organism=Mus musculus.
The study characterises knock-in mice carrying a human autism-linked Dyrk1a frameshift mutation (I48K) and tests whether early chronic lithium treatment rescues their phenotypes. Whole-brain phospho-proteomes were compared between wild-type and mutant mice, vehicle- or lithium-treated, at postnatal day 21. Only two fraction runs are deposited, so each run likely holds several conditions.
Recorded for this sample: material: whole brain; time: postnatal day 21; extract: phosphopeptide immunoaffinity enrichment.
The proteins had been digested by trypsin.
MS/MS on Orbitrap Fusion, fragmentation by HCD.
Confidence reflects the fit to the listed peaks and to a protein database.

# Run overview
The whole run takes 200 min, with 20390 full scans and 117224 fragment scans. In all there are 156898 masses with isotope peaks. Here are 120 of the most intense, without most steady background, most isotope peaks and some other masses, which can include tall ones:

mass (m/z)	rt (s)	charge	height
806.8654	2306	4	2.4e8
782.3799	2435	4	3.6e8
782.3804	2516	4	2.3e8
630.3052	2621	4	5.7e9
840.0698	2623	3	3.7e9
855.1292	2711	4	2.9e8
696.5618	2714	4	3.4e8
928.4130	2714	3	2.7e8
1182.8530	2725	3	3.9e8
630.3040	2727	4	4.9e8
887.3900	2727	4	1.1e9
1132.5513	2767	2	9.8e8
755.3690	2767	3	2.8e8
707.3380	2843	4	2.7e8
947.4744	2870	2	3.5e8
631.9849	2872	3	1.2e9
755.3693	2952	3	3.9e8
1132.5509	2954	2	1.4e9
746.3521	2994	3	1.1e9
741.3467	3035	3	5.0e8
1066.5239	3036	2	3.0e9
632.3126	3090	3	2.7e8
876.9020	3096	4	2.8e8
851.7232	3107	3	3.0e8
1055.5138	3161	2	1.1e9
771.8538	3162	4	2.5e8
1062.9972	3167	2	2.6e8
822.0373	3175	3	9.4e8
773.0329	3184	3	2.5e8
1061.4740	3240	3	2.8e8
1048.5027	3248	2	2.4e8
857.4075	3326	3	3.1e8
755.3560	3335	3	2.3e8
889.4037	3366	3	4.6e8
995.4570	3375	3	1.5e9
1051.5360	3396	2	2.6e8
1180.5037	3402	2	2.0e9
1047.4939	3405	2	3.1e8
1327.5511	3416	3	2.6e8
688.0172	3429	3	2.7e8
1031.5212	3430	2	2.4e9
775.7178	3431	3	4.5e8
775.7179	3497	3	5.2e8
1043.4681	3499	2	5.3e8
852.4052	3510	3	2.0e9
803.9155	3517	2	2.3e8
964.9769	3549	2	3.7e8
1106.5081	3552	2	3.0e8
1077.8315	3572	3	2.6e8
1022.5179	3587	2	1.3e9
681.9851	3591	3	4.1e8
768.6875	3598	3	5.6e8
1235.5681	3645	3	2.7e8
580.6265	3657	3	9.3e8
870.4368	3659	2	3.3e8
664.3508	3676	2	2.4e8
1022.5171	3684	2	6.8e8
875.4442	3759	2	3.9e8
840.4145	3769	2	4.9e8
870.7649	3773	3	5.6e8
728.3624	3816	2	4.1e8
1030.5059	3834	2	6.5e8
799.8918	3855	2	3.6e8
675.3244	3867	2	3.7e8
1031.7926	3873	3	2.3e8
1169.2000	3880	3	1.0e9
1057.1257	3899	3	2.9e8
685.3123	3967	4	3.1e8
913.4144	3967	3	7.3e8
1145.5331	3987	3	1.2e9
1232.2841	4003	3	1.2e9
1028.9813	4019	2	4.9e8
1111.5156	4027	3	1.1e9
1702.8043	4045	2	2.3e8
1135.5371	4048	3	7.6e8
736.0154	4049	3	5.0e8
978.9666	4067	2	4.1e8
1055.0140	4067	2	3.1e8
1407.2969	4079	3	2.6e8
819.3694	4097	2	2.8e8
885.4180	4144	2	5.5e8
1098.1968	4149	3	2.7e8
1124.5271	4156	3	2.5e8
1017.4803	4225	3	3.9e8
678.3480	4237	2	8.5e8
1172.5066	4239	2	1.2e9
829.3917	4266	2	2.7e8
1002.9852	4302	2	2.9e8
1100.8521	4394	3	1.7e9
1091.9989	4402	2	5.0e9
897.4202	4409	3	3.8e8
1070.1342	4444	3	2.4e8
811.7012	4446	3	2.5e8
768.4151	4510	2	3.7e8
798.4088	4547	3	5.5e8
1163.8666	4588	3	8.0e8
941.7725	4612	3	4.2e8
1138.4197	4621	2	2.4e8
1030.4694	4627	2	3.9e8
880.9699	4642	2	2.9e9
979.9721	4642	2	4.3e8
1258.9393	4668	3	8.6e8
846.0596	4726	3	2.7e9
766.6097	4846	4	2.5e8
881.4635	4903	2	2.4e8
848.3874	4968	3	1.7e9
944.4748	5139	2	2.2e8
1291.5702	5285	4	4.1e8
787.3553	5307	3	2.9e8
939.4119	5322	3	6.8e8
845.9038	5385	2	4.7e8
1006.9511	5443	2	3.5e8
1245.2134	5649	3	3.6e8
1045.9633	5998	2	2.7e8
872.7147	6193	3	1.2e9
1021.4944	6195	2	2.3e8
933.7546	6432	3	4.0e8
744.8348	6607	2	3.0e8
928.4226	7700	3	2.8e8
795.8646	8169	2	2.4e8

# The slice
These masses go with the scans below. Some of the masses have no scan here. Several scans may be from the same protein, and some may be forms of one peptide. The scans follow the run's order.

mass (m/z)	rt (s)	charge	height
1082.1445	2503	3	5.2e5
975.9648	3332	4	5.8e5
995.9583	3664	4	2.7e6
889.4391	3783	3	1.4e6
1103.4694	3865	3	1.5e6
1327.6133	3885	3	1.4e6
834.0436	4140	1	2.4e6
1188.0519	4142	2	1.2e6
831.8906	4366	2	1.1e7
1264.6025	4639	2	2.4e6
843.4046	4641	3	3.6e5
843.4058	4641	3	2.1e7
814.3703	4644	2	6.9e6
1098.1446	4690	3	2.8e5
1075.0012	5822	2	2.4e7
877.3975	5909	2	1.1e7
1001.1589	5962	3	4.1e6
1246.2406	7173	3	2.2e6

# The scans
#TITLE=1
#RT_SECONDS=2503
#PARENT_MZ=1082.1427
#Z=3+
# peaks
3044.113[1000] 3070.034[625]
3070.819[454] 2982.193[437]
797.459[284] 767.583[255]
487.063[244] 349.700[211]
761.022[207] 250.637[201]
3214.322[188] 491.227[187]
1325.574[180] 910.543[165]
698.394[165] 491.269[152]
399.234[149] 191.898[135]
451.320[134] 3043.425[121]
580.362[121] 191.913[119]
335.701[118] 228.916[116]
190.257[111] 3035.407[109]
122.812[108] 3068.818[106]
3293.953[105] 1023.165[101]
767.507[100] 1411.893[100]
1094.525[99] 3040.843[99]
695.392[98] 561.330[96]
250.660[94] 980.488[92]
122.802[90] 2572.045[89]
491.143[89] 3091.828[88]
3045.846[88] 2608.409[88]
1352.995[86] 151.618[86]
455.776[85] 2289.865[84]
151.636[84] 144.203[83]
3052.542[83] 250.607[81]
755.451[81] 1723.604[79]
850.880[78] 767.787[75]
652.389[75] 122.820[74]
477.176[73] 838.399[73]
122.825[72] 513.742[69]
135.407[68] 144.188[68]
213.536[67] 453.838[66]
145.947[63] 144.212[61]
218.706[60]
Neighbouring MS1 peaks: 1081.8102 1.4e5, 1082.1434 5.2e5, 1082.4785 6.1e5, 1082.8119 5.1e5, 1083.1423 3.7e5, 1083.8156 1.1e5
Peptide call: [TMTpro]-QQHVISTEEGDM[Oxidation]M[Oxidation]ETNS[Phospho]TDDEK[TMTpro], tentative, 45% / [TMTpro]-QQHVISTEEGDM[Oxidation]M[Oxidation]ETNST[Phospho]DDEK[TMTpro], tentative, 45%
Positional isomers that this scan does not fully resolve.
Fragment matches for the leading candidate: {"349.700": "b3(2+)", "399.234": "b4(2+)", "451.320": "y1", "455.776": "b5(2+)", "561.330": "b2", "580.362": "y2", "695.392": "y3", "698.394": "b3", "797.459": "b4", "838.399": "b12(2+)", "910.543": "b5", "980.488": "y6-H3PO4", "1094.525": "y7-H3PO4"}

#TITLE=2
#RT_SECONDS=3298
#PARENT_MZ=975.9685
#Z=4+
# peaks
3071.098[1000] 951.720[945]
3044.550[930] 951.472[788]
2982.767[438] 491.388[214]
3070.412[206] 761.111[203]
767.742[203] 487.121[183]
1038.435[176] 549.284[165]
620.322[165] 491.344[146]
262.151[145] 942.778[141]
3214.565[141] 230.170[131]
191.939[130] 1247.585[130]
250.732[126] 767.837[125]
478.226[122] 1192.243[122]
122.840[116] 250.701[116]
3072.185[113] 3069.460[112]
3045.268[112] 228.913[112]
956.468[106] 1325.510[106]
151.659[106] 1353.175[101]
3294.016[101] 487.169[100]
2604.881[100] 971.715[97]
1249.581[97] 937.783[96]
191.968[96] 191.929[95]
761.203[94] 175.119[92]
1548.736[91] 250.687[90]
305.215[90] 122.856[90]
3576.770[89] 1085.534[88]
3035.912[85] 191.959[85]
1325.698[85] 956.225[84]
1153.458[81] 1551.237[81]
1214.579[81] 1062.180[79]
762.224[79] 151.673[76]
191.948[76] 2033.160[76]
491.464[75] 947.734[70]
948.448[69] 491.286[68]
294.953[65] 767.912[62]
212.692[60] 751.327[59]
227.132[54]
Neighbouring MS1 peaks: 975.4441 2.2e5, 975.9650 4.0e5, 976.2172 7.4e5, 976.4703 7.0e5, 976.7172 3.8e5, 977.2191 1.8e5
Peptide call: [TMTpro]-EDAPPEDK[TMTpro]ES[Phospho]ESEAK[TMTpro]LDGETASDSESR, tentative, 45% / [TMTpro]-EDAPPEDK[TMTpro]ESES[Phospho]EAK[TMTpro]LDGETASDSESR, tentative, 45%
Positional isomers that this scan does not fully resolve.
Fragment matches for the leading candidate: {"175.119": "y1", "262.151": "y2", "305.215": "tag ion", "478.226": "y4", "549.284": "b2", "620.322": "b3", "751.327": "y7", "948.448": "y20(3+)", "951.472": "precursor-H3PO4(4+)", "951.720": "precursor-H3PO4(4+) M+1", "971.715": "precursor-NH3(4+)", "1038.435": "y10", "1153.458": "y11", "1325.698": "b16-H3PO4(2+)", "3070.412": "y22-NH3"}

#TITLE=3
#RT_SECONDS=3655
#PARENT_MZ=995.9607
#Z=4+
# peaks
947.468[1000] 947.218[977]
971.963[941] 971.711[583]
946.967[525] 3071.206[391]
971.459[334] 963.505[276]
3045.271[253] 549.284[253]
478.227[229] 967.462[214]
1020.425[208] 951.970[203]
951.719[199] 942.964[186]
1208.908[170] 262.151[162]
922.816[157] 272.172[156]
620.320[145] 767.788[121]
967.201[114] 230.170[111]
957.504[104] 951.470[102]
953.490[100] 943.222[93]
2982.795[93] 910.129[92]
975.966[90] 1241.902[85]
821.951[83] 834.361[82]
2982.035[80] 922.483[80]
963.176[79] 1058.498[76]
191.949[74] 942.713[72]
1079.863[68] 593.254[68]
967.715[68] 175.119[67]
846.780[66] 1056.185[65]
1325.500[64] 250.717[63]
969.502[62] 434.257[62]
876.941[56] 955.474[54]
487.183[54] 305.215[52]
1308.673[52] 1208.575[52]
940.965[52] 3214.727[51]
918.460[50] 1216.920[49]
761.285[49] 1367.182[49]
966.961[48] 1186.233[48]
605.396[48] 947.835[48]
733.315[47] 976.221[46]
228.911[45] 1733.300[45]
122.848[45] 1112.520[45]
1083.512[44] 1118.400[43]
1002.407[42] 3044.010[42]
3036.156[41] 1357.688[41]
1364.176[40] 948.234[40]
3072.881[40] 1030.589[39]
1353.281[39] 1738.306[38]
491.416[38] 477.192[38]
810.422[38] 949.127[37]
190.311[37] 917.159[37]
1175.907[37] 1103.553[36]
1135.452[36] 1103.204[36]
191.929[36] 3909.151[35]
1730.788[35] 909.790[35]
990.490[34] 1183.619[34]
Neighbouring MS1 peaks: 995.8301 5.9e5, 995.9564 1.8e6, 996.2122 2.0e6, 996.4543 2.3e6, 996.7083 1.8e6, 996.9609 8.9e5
Peptide call: [TMTpro]-EDAPPEDK[TMTpro]ESES[Phospho]EAK[TMTpro]LDGETAS[Phospho]DSESR, fair, 80% / [TMTpro]-EDAPPEDK[TMTpro]ES[Phospho]ESEAK[TMTpro]LDGETAS[Phospho]DSESR, speculative, 5% / [TMTpro]-EDAPPEDK[TMTpro]ESES[Phospho]EAK[TMTpro]LDGET[Phospho]ASDSESR, speculative, 5%
Positional isomers that this scan does not fully resolve.
Fragment matches for the leading candidate: {"175.119": "y1", "262.151": "y2", "305.215": "tag ion", "434.257": "b1", "478.227": "y4", "549.284": "b2", "593.254": "y5", "620.320": "b3", "733.315": "y7-H3PO4", "810.422": "b9(2+)", "834.361": "y8-H3PO4", "918.460": "b11(2+)", "940.965": "y15-H3PO4(2+)", "971.459": "precursor-H3PO4(4+)", "971.711": "precursor-H3PO4(4+) M+1", "971.963": "precursor-H3PO4(4+) M+2", "1020.425": "y10-H3PO4", "1058.498": "b7", "1118.400": "y10", "1135.452": "y11-H3PO4"}

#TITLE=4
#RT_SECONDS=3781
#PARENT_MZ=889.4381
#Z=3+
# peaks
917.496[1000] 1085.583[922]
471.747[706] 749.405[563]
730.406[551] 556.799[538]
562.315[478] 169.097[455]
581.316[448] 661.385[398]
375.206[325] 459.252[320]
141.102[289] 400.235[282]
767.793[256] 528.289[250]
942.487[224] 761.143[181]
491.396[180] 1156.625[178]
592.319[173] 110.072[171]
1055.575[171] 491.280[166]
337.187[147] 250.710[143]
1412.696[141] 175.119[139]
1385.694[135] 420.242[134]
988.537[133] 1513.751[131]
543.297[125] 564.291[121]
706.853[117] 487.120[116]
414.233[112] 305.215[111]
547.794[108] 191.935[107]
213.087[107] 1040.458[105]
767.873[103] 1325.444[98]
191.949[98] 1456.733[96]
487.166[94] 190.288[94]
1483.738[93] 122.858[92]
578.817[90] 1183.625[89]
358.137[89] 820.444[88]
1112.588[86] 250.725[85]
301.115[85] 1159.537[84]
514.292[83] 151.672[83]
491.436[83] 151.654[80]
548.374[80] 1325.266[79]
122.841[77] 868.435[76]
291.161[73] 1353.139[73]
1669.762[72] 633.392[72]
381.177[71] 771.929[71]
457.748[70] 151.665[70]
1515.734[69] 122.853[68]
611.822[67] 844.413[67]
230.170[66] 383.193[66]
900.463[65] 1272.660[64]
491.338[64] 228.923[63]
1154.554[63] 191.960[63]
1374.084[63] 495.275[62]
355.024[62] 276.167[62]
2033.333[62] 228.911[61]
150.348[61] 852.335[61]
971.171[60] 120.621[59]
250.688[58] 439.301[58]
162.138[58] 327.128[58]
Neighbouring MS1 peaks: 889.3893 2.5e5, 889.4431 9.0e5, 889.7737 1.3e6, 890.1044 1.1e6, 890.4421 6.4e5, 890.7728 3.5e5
Peptide call: [TMTpro]-DAAVS[Phospho]PDLGAGGDAPAPAPAPAHTR, firm, 99%
Fragment matches: {"110.072": "imm(H)", "141.102": "internal-AP-CO", "169.097": "internal-AP", "175.119": "y1", "213.087": "internal-PD", "276.167": "y2", "291.161": "y5(2+)", "301.115": "internal-AGGD", "305.215": "tag ion", "337.187": "internal-APAP", "375.206": "y7(2+)", "383.193": "internal-PDLG", "420.242": "b1", "459.252": "y9(2+)", "491.280": "b2", "543.297": "y11(2+)", "562.315": "b3", "564.291": "y5-NH3", "578.817": "y12(2+)", "581.316": "y5", "633.392": "a4", "661.385": "b4", "730.406": "b5-H3PO4", "749.405": "y7", "820.444": "y8", "900.463": "y9-NH3", "917.496": "y9", "942.487": "b7-H3PO4", "988.537": "y10", "1040.458": "b7", "1055.575": "b8-H3PO4", "1085.583": "y11", "1112.588": "b9-H3PO4", "1156.625": "y12", "1183.625": "b10-H3PO4", "1385.694": "y15", "1412.696": "b13-H3PO4", "1456.733": "y16", "1483.738": "b14-H3PO4", "1513.751": "y17"}

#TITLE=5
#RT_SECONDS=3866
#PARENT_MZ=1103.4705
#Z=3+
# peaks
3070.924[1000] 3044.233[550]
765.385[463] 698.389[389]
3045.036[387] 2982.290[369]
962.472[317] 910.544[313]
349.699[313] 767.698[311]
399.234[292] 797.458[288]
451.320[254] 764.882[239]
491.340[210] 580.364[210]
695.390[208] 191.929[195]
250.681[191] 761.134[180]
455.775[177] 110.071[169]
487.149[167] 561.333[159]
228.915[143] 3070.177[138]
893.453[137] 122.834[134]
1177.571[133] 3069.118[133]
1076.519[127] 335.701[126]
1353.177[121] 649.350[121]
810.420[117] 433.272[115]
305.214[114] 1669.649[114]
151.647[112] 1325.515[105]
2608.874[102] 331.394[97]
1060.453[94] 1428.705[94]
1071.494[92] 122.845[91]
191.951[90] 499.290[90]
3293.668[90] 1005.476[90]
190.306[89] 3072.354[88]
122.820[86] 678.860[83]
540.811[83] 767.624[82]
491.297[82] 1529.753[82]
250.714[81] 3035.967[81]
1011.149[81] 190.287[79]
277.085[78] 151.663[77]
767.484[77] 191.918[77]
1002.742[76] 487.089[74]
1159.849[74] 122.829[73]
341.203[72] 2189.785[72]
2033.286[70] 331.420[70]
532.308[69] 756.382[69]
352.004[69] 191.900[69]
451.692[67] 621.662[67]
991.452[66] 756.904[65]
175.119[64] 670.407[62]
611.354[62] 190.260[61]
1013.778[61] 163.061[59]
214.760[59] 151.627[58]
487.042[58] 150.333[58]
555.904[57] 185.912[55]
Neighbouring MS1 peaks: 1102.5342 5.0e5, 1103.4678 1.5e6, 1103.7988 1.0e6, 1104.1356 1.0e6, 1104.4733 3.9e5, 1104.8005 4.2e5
Peptide call: [TMTpro]-QQHVISTEEGDM[Oxidation]METNS[Phospho]T[Phospho]DDEK[TMTpro], good, 90% / [TMTpro]-QQHVISTEEGDM[Oxidation]MET[Phospho]NST[Phospho]DDEK[TMTpro], speculative, 5%
Positional isomers that this scan does not fully resolve.
Fragment matches for the leading candidate: {"110.071": "imm(H)", "305.214": "tag ion", "349.699": "b3(2+)", "399.234": "b4(2+)", "433.272": "b1", "451.320": "y1", "455.775": "b5(2+)", "499.290": "b6(2+)", "540.811": "b7-H2O(2+)", "561.333": "b2", "580.364": "y2", "678.860": "b9(2+)", "695.390": "y3", "698.389": "b3", "764.882": "b11(2+)", "797.458": "b4", "810.420": "y4", "893.453": "y5-H3PO4", "910.544": "b5", "1060.453": "y6-H3PO4"}

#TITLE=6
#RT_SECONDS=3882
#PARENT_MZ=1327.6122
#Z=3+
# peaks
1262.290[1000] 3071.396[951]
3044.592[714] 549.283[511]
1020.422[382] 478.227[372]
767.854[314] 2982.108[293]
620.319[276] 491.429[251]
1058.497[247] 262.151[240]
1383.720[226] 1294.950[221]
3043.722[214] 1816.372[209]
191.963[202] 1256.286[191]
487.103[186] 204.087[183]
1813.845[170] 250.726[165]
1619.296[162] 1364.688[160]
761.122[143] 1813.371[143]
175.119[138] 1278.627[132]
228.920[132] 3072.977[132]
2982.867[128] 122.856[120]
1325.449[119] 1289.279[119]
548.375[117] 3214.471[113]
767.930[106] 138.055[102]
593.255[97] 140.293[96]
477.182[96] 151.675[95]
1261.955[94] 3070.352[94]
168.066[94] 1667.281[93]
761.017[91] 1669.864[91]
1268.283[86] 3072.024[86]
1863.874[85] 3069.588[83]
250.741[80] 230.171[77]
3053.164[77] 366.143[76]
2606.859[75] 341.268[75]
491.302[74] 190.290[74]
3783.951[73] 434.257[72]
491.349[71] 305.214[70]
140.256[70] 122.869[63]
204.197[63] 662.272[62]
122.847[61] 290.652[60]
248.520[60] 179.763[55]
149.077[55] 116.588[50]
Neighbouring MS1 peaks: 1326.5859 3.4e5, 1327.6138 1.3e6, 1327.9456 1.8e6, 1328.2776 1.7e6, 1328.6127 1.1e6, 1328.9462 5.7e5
Peptide call: [TMTpro]-EDAPPEDK[TMTpro]ES[Phospho]ESEAK[TMTpro]LDGETAS[Phospho]DSESR, tentative, 40% / [TMTpro]-EDAPPEDK[TMTpro]ESES[Phospho]EAK[TMTpro]LDGETAS[Phospho]DSESR, tentative, 40%
Positional isomers that this scan does not fully resolve.
Fragment matches for the leading candidate: {"175.119": "y1", "262.151": "y2", "305.214": "tag ion", "434.257": "b1", "478.227": "y4", "549.283": "b2", "593.255": "y5", "620.319": "b3", "662.272": "y6-H3PO4", "1020.422": "y10-H3PO4", "1058.497": "b7", "1294.950": "precursor-H3PO4(3+)"}

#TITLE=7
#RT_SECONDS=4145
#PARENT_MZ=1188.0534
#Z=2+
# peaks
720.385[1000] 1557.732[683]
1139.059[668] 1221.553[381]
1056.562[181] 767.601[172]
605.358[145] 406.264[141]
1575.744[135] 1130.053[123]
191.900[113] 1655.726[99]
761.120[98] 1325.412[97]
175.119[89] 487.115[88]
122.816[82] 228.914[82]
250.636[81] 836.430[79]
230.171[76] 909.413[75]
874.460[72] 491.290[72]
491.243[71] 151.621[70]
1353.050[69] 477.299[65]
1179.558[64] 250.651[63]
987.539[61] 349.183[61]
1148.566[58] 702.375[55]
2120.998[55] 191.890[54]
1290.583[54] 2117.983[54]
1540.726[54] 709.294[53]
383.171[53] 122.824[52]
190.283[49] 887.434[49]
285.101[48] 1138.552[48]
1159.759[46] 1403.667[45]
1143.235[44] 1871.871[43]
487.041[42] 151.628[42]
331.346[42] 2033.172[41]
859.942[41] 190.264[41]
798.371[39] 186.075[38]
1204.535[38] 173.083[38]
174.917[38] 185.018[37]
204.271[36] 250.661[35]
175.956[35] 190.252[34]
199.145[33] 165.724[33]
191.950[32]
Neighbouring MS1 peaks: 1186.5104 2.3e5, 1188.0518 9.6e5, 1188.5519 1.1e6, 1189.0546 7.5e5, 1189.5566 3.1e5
Peptide call: [TMTpro]-TAQDPGIS[Phospho]PSQSLC[Carbamidomethyl]AESSR, firm, 99%
Fragment matches: {"175.119": "y1", "349.183": "y3", "406.264": "b1", "477.299": "b2", "605.358": "b3", "702.375": "b4-H2O", "709.294": "y6", "720.385": "b4", "874.460": "b6", "909.413": "y8", "987.539": "b7", "1056.562": "b8-H3PO4", "1139.059": "precursor-H3PO4(2+)", "1204.535": "y11-NH3", "1221.553": "y11", "1290.583": "y12-H3PO4", "1403.667": "y13-H3PO4", "1557.732": "y15-H3PO4", "1871.871": "y18-H3PO4"}

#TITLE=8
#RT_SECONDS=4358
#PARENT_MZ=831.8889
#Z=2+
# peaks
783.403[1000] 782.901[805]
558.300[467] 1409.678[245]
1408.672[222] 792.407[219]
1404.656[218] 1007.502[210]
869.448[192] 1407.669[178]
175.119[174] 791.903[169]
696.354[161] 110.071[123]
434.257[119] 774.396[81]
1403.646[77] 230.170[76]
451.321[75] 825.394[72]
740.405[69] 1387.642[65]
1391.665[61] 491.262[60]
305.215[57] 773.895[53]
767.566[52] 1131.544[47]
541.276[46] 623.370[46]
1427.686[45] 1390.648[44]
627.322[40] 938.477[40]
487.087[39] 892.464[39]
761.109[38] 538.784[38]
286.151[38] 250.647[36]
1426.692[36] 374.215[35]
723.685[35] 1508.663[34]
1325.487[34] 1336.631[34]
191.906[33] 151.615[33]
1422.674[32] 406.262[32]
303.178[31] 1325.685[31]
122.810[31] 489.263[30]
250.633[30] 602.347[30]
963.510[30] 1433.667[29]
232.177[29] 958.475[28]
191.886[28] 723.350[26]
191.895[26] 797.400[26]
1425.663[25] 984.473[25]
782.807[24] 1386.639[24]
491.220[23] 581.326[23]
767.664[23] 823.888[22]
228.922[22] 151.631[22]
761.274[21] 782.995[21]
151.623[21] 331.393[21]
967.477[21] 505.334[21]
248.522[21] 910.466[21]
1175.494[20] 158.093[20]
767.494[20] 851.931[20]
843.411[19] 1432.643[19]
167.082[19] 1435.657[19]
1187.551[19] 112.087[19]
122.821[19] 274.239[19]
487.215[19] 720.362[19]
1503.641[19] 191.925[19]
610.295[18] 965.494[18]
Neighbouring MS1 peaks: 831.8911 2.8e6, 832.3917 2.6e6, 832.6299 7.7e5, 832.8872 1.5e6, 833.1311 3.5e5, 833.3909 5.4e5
Peptide call: [TMTpro]-EFDELS[Phospho]PSAQR, firm, 99%
Fragment matches: {"112.087": "imm(R-NH3)", "158.093": "y1-NH3", "175.119": "y1", "286.151": "y2-NH3", "303.178": "y2", "305.215": "tag ion", "374.215": "y3", "406.262": "a1", "434.257": "b1", "541.276": "y5-NH3", "558.300": "y5", "581.326": "b2", "627.322": "y6-H3PO4", "696.354": "b3", "740.405": "y7-H3PO4", "782.901": "precursor-H3PO4(2+)", "783.403": "precursor-H3PO4(2+) M+1", "797.400": "a4", "825.394": "b4", "869.448": "y8-H3PO4", "938.477": "b5", "984.473": "y9-H3PO4", "1007.502": "b6-H3PO4", "1131.544": "y10-H3PO4"}

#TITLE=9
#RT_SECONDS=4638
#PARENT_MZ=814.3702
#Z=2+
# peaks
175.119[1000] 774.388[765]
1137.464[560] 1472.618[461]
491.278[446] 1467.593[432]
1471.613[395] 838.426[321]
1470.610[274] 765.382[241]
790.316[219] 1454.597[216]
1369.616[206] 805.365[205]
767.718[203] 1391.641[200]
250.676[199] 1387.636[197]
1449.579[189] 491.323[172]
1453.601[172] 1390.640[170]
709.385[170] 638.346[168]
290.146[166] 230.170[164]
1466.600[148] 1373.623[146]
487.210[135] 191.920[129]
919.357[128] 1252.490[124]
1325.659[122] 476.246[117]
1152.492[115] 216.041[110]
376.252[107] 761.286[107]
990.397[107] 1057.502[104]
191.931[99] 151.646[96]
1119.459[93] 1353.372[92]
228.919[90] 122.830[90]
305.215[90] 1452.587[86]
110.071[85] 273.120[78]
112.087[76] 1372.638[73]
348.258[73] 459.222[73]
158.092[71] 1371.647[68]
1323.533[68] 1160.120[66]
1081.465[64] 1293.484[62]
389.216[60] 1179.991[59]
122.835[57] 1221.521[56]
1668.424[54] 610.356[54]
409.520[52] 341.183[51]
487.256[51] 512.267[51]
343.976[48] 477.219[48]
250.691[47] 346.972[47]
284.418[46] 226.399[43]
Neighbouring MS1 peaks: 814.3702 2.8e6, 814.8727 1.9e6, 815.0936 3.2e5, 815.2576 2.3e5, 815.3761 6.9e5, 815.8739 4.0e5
Peptide call: [TMTpro]-ADFAEY[Phospho]ASVDR, firm, 99%
Fragment matches: {"112.087": "imm(R-NH3)", "158.092": "y1-NH3", "175.119": "y1", "216.041": "imm(Y(ph))", "273.120": "y2-NH3", "290.146": "y2", "305.215": "tag ion", "348.258": "a1", "376.252": "b1", "389.216": "y3", "459.222": "y4-NH3", "476.246": "y4", "491.278": "b2", "610.356": "a3", "638.346": "b3", "709.385": "b4", "765.382": "precursor-H3PO4(2+)", "790.316": "y6", "805.365": "precursor-H2O(2+)", "838.426": "b5", "919.357": "y7", "990.397": "y8", "1081.465": "b6", "1119.459": "y9-H2O", "1137.464": "y9", "1152.492": "b7", "1221.521": "b8-H2O", "1252.490": "y10"}

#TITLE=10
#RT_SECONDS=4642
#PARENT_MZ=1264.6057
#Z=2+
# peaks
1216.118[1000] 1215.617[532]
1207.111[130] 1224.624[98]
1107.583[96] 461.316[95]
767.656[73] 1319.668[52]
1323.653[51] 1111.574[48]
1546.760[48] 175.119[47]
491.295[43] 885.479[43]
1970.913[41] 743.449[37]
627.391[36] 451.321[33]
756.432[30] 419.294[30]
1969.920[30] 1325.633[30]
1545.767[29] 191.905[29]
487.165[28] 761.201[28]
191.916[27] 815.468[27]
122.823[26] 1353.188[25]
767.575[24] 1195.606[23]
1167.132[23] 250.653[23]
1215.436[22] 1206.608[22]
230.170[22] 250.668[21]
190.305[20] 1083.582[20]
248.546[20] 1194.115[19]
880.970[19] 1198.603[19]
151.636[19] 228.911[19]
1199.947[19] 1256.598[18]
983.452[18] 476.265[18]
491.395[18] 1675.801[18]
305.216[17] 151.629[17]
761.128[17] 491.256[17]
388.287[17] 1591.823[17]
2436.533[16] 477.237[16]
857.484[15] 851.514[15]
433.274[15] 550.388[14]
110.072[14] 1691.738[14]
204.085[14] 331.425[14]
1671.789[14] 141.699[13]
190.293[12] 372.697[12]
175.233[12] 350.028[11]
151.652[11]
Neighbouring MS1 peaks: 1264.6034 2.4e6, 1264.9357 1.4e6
Peptide call: [TMTpro]-RPS[Phospho]EEPEPDYEAIQTLNR, good, 90%
Fragment matches: {"175.119": "y1", "305.216": "tag ion", "461.316": "b1", "477.237": "internal-YEAI", "627.391": "b3-H3PO4", "756.432": "b4-H3PO4", "815.468": "y7", "885.479": "b5-H3PO4", "983.452": "b5", "1107.583": "y9", "1111.574": "b7-H3PO4", "1215.617": "precursor-H3PO4(2+)", "1216.118": "precursor-H3PO4(2+) M+1", "1319.668": "y11", "1323.653": "b9-H3PO4", "1545.767": "y13", "1546.760": "y13 M+1", "1969.920": "y17-H3PO4", "1970.913": "y17-H3PO4 M+1"}

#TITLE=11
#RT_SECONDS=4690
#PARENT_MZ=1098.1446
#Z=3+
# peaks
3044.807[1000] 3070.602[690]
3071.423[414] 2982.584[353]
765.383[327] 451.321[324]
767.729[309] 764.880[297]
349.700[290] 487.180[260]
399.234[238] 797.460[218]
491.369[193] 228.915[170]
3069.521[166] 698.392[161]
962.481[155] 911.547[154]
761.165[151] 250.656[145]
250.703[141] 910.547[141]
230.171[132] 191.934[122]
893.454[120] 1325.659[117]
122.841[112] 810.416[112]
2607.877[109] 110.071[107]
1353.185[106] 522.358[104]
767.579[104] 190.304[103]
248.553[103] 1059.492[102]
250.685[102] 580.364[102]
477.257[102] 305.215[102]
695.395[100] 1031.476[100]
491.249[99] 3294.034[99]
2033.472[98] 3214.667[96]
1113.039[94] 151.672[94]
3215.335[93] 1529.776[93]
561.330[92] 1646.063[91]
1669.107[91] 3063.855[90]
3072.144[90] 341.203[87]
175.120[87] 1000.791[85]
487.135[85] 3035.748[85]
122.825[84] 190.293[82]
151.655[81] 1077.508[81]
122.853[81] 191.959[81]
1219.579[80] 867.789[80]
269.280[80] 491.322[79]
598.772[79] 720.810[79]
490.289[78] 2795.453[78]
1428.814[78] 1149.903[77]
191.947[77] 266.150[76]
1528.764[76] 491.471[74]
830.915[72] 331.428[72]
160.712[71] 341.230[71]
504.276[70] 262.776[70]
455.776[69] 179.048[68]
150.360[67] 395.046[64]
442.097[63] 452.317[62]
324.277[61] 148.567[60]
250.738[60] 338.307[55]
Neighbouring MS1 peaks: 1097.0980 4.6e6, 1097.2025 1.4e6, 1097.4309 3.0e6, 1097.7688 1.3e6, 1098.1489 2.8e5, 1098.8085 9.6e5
Compared with scan 5, this peptide measures about 15.98 Da lighter. Recurring here: scan 5's b4(2+), b5, b5(2+), b11(2+), y1, y2, y3 and y4.
Peptide call: [TMTpro]-QQHVISTEEGDMMETNS[Phospho]T[Phospho]DDEK[TMTpro], tentative, 60% / [TMTpro]-QQHVISTEEGDMMET[Phospho]NST[Phospho]DDEK[TMTpro], speculative, 20% / [TMTpro]-QQHVISTEEGDMMET[Phospho]NS[Phospho]TDDEK[TMTpro], speculative, 10%
Positional isomers that this scan does not fully resolve.
Fragment matches for the leading candidate: {"110.071": "imm(H)", "305.215": "tag ion", "349.700": "b3(2+)", "399.234": "b4(2+)", "451.321": "y1", "455.776": "b5(2+)", "490.289": "b6-H2O(2+)", "561.330": "b2", "580.364": "y2", "695.395": "y3", "698.392": "b3", "764.880": "b11(2+)", "765.383": "b11(2+) M+1", "797.460": "b4", "810.416": "y4", "893.454": "y5-H3PO4", "910.547": "b5", "911.547": "b5 M+1", "1528.764": "b11", "1529.776": "b11 M+1"}

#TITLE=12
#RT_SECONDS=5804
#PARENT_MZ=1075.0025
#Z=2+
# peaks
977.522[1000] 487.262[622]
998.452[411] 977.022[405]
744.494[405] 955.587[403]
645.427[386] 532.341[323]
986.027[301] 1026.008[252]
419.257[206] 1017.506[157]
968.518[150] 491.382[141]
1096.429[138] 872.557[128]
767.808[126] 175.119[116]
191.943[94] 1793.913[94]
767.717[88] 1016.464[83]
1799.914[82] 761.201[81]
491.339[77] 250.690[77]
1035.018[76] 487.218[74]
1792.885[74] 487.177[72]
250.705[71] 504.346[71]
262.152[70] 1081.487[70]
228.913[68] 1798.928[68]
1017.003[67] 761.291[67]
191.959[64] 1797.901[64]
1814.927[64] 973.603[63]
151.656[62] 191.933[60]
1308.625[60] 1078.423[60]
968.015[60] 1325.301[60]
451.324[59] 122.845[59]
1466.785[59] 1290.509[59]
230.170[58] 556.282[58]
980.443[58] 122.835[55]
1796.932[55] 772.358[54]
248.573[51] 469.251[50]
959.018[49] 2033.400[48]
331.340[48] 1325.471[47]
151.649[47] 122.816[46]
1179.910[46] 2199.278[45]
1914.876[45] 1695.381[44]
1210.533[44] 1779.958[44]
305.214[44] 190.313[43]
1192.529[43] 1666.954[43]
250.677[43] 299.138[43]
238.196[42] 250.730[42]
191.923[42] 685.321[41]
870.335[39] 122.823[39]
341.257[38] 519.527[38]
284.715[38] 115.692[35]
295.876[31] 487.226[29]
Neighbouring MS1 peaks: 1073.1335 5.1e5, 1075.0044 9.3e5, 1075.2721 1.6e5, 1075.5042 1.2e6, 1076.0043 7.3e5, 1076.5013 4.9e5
Peptide call: [TMTpro]-NILVQT[Phospho]PESES[Phospho]PQSR, firm, 99%
Fragment matches: {"175.119": "y1", "262.152": "y2", "305.214": "tag ion", "419.257": "b1", "469.251": "y4-H2O", "487.262": "y4", "504.346": "a2", "532.341": "b2", "556.282": "y5-H3PO4", "645.427": "b3", "685.321": "y6-H3PO4", "744.494": "b4", "772.358": "y7-H3PO4", "870.335": "y7", "872.557": "b5", "955.587": "b6-H3PO4", "998.452": "y9-H3PO4", "1026.008": "precursor-H3PO4(2+)", "1078.423": "y9-H2O", "1096.429": "y9"}

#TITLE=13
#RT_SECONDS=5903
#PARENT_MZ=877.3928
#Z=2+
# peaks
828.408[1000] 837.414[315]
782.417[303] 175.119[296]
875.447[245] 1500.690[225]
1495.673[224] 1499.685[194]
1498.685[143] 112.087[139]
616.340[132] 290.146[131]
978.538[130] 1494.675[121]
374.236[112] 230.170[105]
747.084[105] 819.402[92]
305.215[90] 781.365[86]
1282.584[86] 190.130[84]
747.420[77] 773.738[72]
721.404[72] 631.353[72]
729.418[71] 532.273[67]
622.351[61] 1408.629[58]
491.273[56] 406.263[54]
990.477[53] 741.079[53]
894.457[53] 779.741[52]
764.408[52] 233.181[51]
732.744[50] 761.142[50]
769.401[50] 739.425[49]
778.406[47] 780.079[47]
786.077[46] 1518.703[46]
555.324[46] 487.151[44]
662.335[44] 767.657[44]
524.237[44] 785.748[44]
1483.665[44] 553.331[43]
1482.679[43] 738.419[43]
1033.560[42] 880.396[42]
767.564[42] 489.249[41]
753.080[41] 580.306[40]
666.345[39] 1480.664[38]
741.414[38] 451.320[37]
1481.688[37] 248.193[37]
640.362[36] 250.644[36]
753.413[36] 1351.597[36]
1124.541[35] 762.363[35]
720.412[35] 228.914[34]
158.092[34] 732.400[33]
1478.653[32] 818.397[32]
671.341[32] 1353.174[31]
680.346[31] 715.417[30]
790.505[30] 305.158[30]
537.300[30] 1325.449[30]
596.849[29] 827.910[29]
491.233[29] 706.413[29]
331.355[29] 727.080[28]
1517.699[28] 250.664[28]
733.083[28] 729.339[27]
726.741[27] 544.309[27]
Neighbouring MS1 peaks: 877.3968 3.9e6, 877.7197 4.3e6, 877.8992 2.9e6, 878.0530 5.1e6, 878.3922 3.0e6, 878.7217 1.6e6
Peptide call: [TMTpro]-S[Phospho]YEDLTELEDR, good, 95%
Fragment matches: {"112.087": "imm(R-NH3)", "158.092": "y1-NH3", "175.119": "y1", "290.146": "y2", "305.215": "tag ion", "532.273": "y4", "537.300": "b2-H3PO4", "666.345": "b3-H3PO4", "762.363": "y6", "781.365": "b4-H3PO4", "828.408": "precursor-H3PO4(2+)", "875.447": "y7", "894.457": "b5-H3PO4", "990.477": "y8", "1124.541": "b7-H3PO4", "1282.584": "y10", "1481.688": "b10-H3PO4", "1482.679": "b10-H3PO4 M+1"}

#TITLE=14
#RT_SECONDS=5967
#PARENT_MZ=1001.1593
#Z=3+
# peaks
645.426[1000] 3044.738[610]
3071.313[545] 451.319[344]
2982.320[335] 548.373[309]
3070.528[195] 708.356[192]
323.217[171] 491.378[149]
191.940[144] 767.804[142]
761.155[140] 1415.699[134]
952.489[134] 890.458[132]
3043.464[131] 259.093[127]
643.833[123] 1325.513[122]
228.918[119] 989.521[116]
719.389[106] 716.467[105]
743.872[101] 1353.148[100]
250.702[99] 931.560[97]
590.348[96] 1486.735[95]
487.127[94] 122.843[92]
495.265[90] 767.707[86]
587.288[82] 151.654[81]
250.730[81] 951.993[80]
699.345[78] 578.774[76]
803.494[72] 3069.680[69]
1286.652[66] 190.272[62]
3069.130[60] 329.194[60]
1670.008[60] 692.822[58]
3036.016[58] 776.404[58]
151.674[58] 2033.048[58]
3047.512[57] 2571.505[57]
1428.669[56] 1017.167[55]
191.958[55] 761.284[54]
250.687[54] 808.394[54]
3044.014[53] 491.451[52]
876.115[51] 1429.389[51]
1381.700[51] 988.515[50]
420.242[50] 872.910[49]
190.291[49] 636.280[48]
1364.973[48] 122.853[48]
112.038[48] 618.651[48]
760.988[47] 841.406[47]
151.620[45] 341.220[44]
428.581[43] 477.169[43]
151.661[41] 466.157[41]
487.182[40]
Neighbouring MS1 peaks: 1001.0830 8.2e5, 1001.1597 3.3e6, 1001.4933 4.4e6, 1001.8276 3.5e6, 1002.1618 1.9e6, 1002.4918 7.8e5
Peptide call: [TMTpro]-DVAEGNVS[Phospho]DLEAEEEVQSAPPK[TMTpro], firm, 99%
Fragment matches: {"323.217": "y3(2+)", "420.242": "b1", "451.319": "y1", "548.373": "y2", "590.348": "b3", "645.426": "y3", "716.467": "y4", "719.389": "b4", "776.404": "b5", "803.494": "y5", "890.458": "b6", "931.560": "y6", "989.521": "b7", "1286.652": "b10-H3PO4", "1415.699": "b11-H3PO4", "1486.735": "b12-H3PO4"}

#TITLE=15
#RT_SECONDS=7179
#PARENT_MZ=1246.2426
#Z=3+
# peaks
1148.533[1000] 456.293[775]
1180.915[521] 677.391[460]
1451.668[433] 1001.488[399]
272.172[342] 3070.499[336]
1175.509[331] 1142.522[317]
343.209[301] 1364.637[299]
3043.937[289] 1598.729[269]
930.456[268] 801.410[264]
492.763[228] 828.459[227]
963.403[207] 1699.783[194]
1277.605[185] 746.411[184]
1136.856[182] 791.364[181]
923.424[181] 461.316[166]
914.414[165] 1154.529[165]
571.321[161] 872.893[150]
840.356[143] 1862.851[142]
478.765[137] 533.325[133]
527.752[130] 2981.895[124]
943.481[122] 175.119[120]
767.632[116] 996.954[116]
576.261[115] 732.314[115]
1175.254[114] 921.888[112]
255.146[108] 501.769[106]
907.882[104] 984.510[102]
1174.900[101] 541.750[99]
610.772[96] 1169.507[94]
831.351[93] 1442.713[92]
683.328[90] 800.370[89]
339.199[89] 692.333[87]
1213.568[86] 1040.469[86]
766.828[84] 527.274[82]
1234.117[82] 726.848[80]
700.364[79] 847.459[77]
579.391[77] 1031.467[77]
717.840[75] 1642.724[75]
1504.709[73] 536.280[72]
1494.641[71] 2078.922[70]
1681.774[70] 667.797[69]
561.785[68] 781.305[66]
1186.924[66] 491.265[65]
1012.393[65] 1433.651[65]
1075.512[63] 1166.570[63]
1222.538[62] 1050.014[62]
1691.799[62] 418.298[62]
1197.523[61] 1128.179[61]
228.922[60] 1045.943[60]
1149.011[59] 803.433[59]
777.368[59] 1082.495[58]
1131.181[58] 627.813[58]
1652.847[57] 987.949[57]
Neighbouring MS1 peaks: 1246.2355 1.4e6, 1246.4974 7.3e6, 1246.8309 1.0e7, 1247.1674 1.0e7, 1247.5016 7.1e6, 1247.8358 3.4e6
Peptide call: [TMTpro]-LDGET[Phospho]ASDS[Phospho]ESRAETAPLPTSVDDTPEVLNR, speculative, 30% / [TMTpro]-LDGET[Phospho]ASDSES[Phospho]RAETAPLPTSVDDTPEVLNR, speculative, 25% / [TMTpro]-LDGET[Phospho]AS[Phospho]DSESRAETAPLPTSVDDTPEVLNR, speculative, 10% / [TMTpro]-LDGETAS[Phospho]DS[Phospho]ESRAETAPLPTSVDDTPEVLNR, speculative, 10%
Positional isomers that this scan does not fully resolve.
Fragment matches for the leading candidate: {"175.119": "y1", "418.298": "b1", "533.325": "b2", "828.459": "y7", "943.481": "y8", "1040.469": "b7-H2O", "1213.568": "precursor-H3PO4(3+)", "1442.713": "y13", "1652.847": "y15"}

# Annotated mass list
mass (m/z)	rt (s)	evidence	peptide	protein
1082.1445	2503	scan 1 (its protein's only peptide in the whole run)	[TMTpro]-QQHVISTEEGDM[Oxidation]M[Oxidation]ETNS[Phospho]TDDEK[TMTpro] (site uncertain)	Sap130 (rests on one peptide)
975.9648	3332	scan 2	[TMTpro]-EDAPPEDK[TMTpro]ES[Phospho]ESEAK[TMTpro]LDGETASDSESR (site uncertain)	Cds2
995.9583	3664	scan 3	[TMTpro]-EDAPPEDK[TMTpro]ESES[Phospho]EAK[TMTpro]LDGETAS[Phospho]DSESR (site uncertain)	Cds2
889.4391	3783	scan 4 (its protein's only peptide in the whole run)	[TMTpro]-DAAVS[Phospho]PDLGAGGDAPAPAPAPAHTR	Dgat1 (rests on one peptide)
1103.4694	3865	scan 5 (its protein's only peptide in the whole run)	[TMTpro]-QQHVISTEEGDM[Oxidation]METNS[Phospho]T[Phospho]DDEK[TMTpro] (site uncertain)	Sap130 (rests on one peptide)
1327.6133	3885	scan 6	[TMTpro]-EDAPPEDK[TMTpro]ES[Phospho]ESEAK[TMTpro]LDGETAS[Phospho]DSESR (only a guess)	Cds2, if the peptide is right
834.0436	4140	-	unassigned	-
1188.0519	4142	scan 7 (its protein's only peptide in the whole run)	[TMTpro]-TAQDPGIS[Phospho]PSQSLC[Carbamidomethyl]AESSR	Ccm2 (rests on one peptide)
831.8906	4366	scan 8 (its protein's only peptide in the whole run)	[TMTpro]-EFDELS[Phospho]PSAQR	Atp2a2 (rests on one peptide)
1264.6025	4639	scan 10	[TMTpro]-RPS[Phospho]EEPEPDYEAIQTLNR	Pag1
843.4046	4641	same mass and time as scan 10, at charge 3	[TMTpro]-RPS[Phospho]EEPEPDYEAIQTLNR	Pag1
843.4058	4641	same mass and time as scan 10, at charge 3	[TMTpro]-RPS[Phospho]EEPEPDYEAIQTLNR	Pag1
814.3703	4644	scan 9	[TMTpro]-ADFAEY[Phospho]ASVDR	Pag1
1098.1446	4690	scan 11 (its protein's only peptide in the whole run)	[TMTpro]-QQHVISTEEGDMMETNS[Phospho]T[Phospho]DDEK[TMTpro] (site uncertain)	Sap130 (rests on one peptide)
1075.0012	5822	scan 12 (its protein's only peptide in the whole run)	[TMTpro]-NILVQT[Phospho]PESES[Phospho]PQSR	Trim9 (rests on one peptide)
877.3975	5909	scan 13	[TMTpro]-S[Phospho]YEDLTELEDR	Mon1a
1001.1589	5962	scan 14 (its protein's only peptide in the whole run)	[TMTpro]-DVAEGNVS[Phospho]DLEAEEEVQSAPPK[TMTpro]	Tti1 (rests on one peptide)
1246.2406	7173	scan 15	[TMTpro]-LDGET[Phospho]ASDS[Phospho]ESRAETAPLPTSVDDTPEVLNR (only a guess)	Cds2, if the peptide is right

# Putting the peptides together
- Scans 9 and 10: 2 peptides of Phosphoprotein associated with glycosphingolipid-enriched microdomains 1 (Pag1, Q3U1F9). These scans cover residues 219-229 and 377-394 of its 429 residues.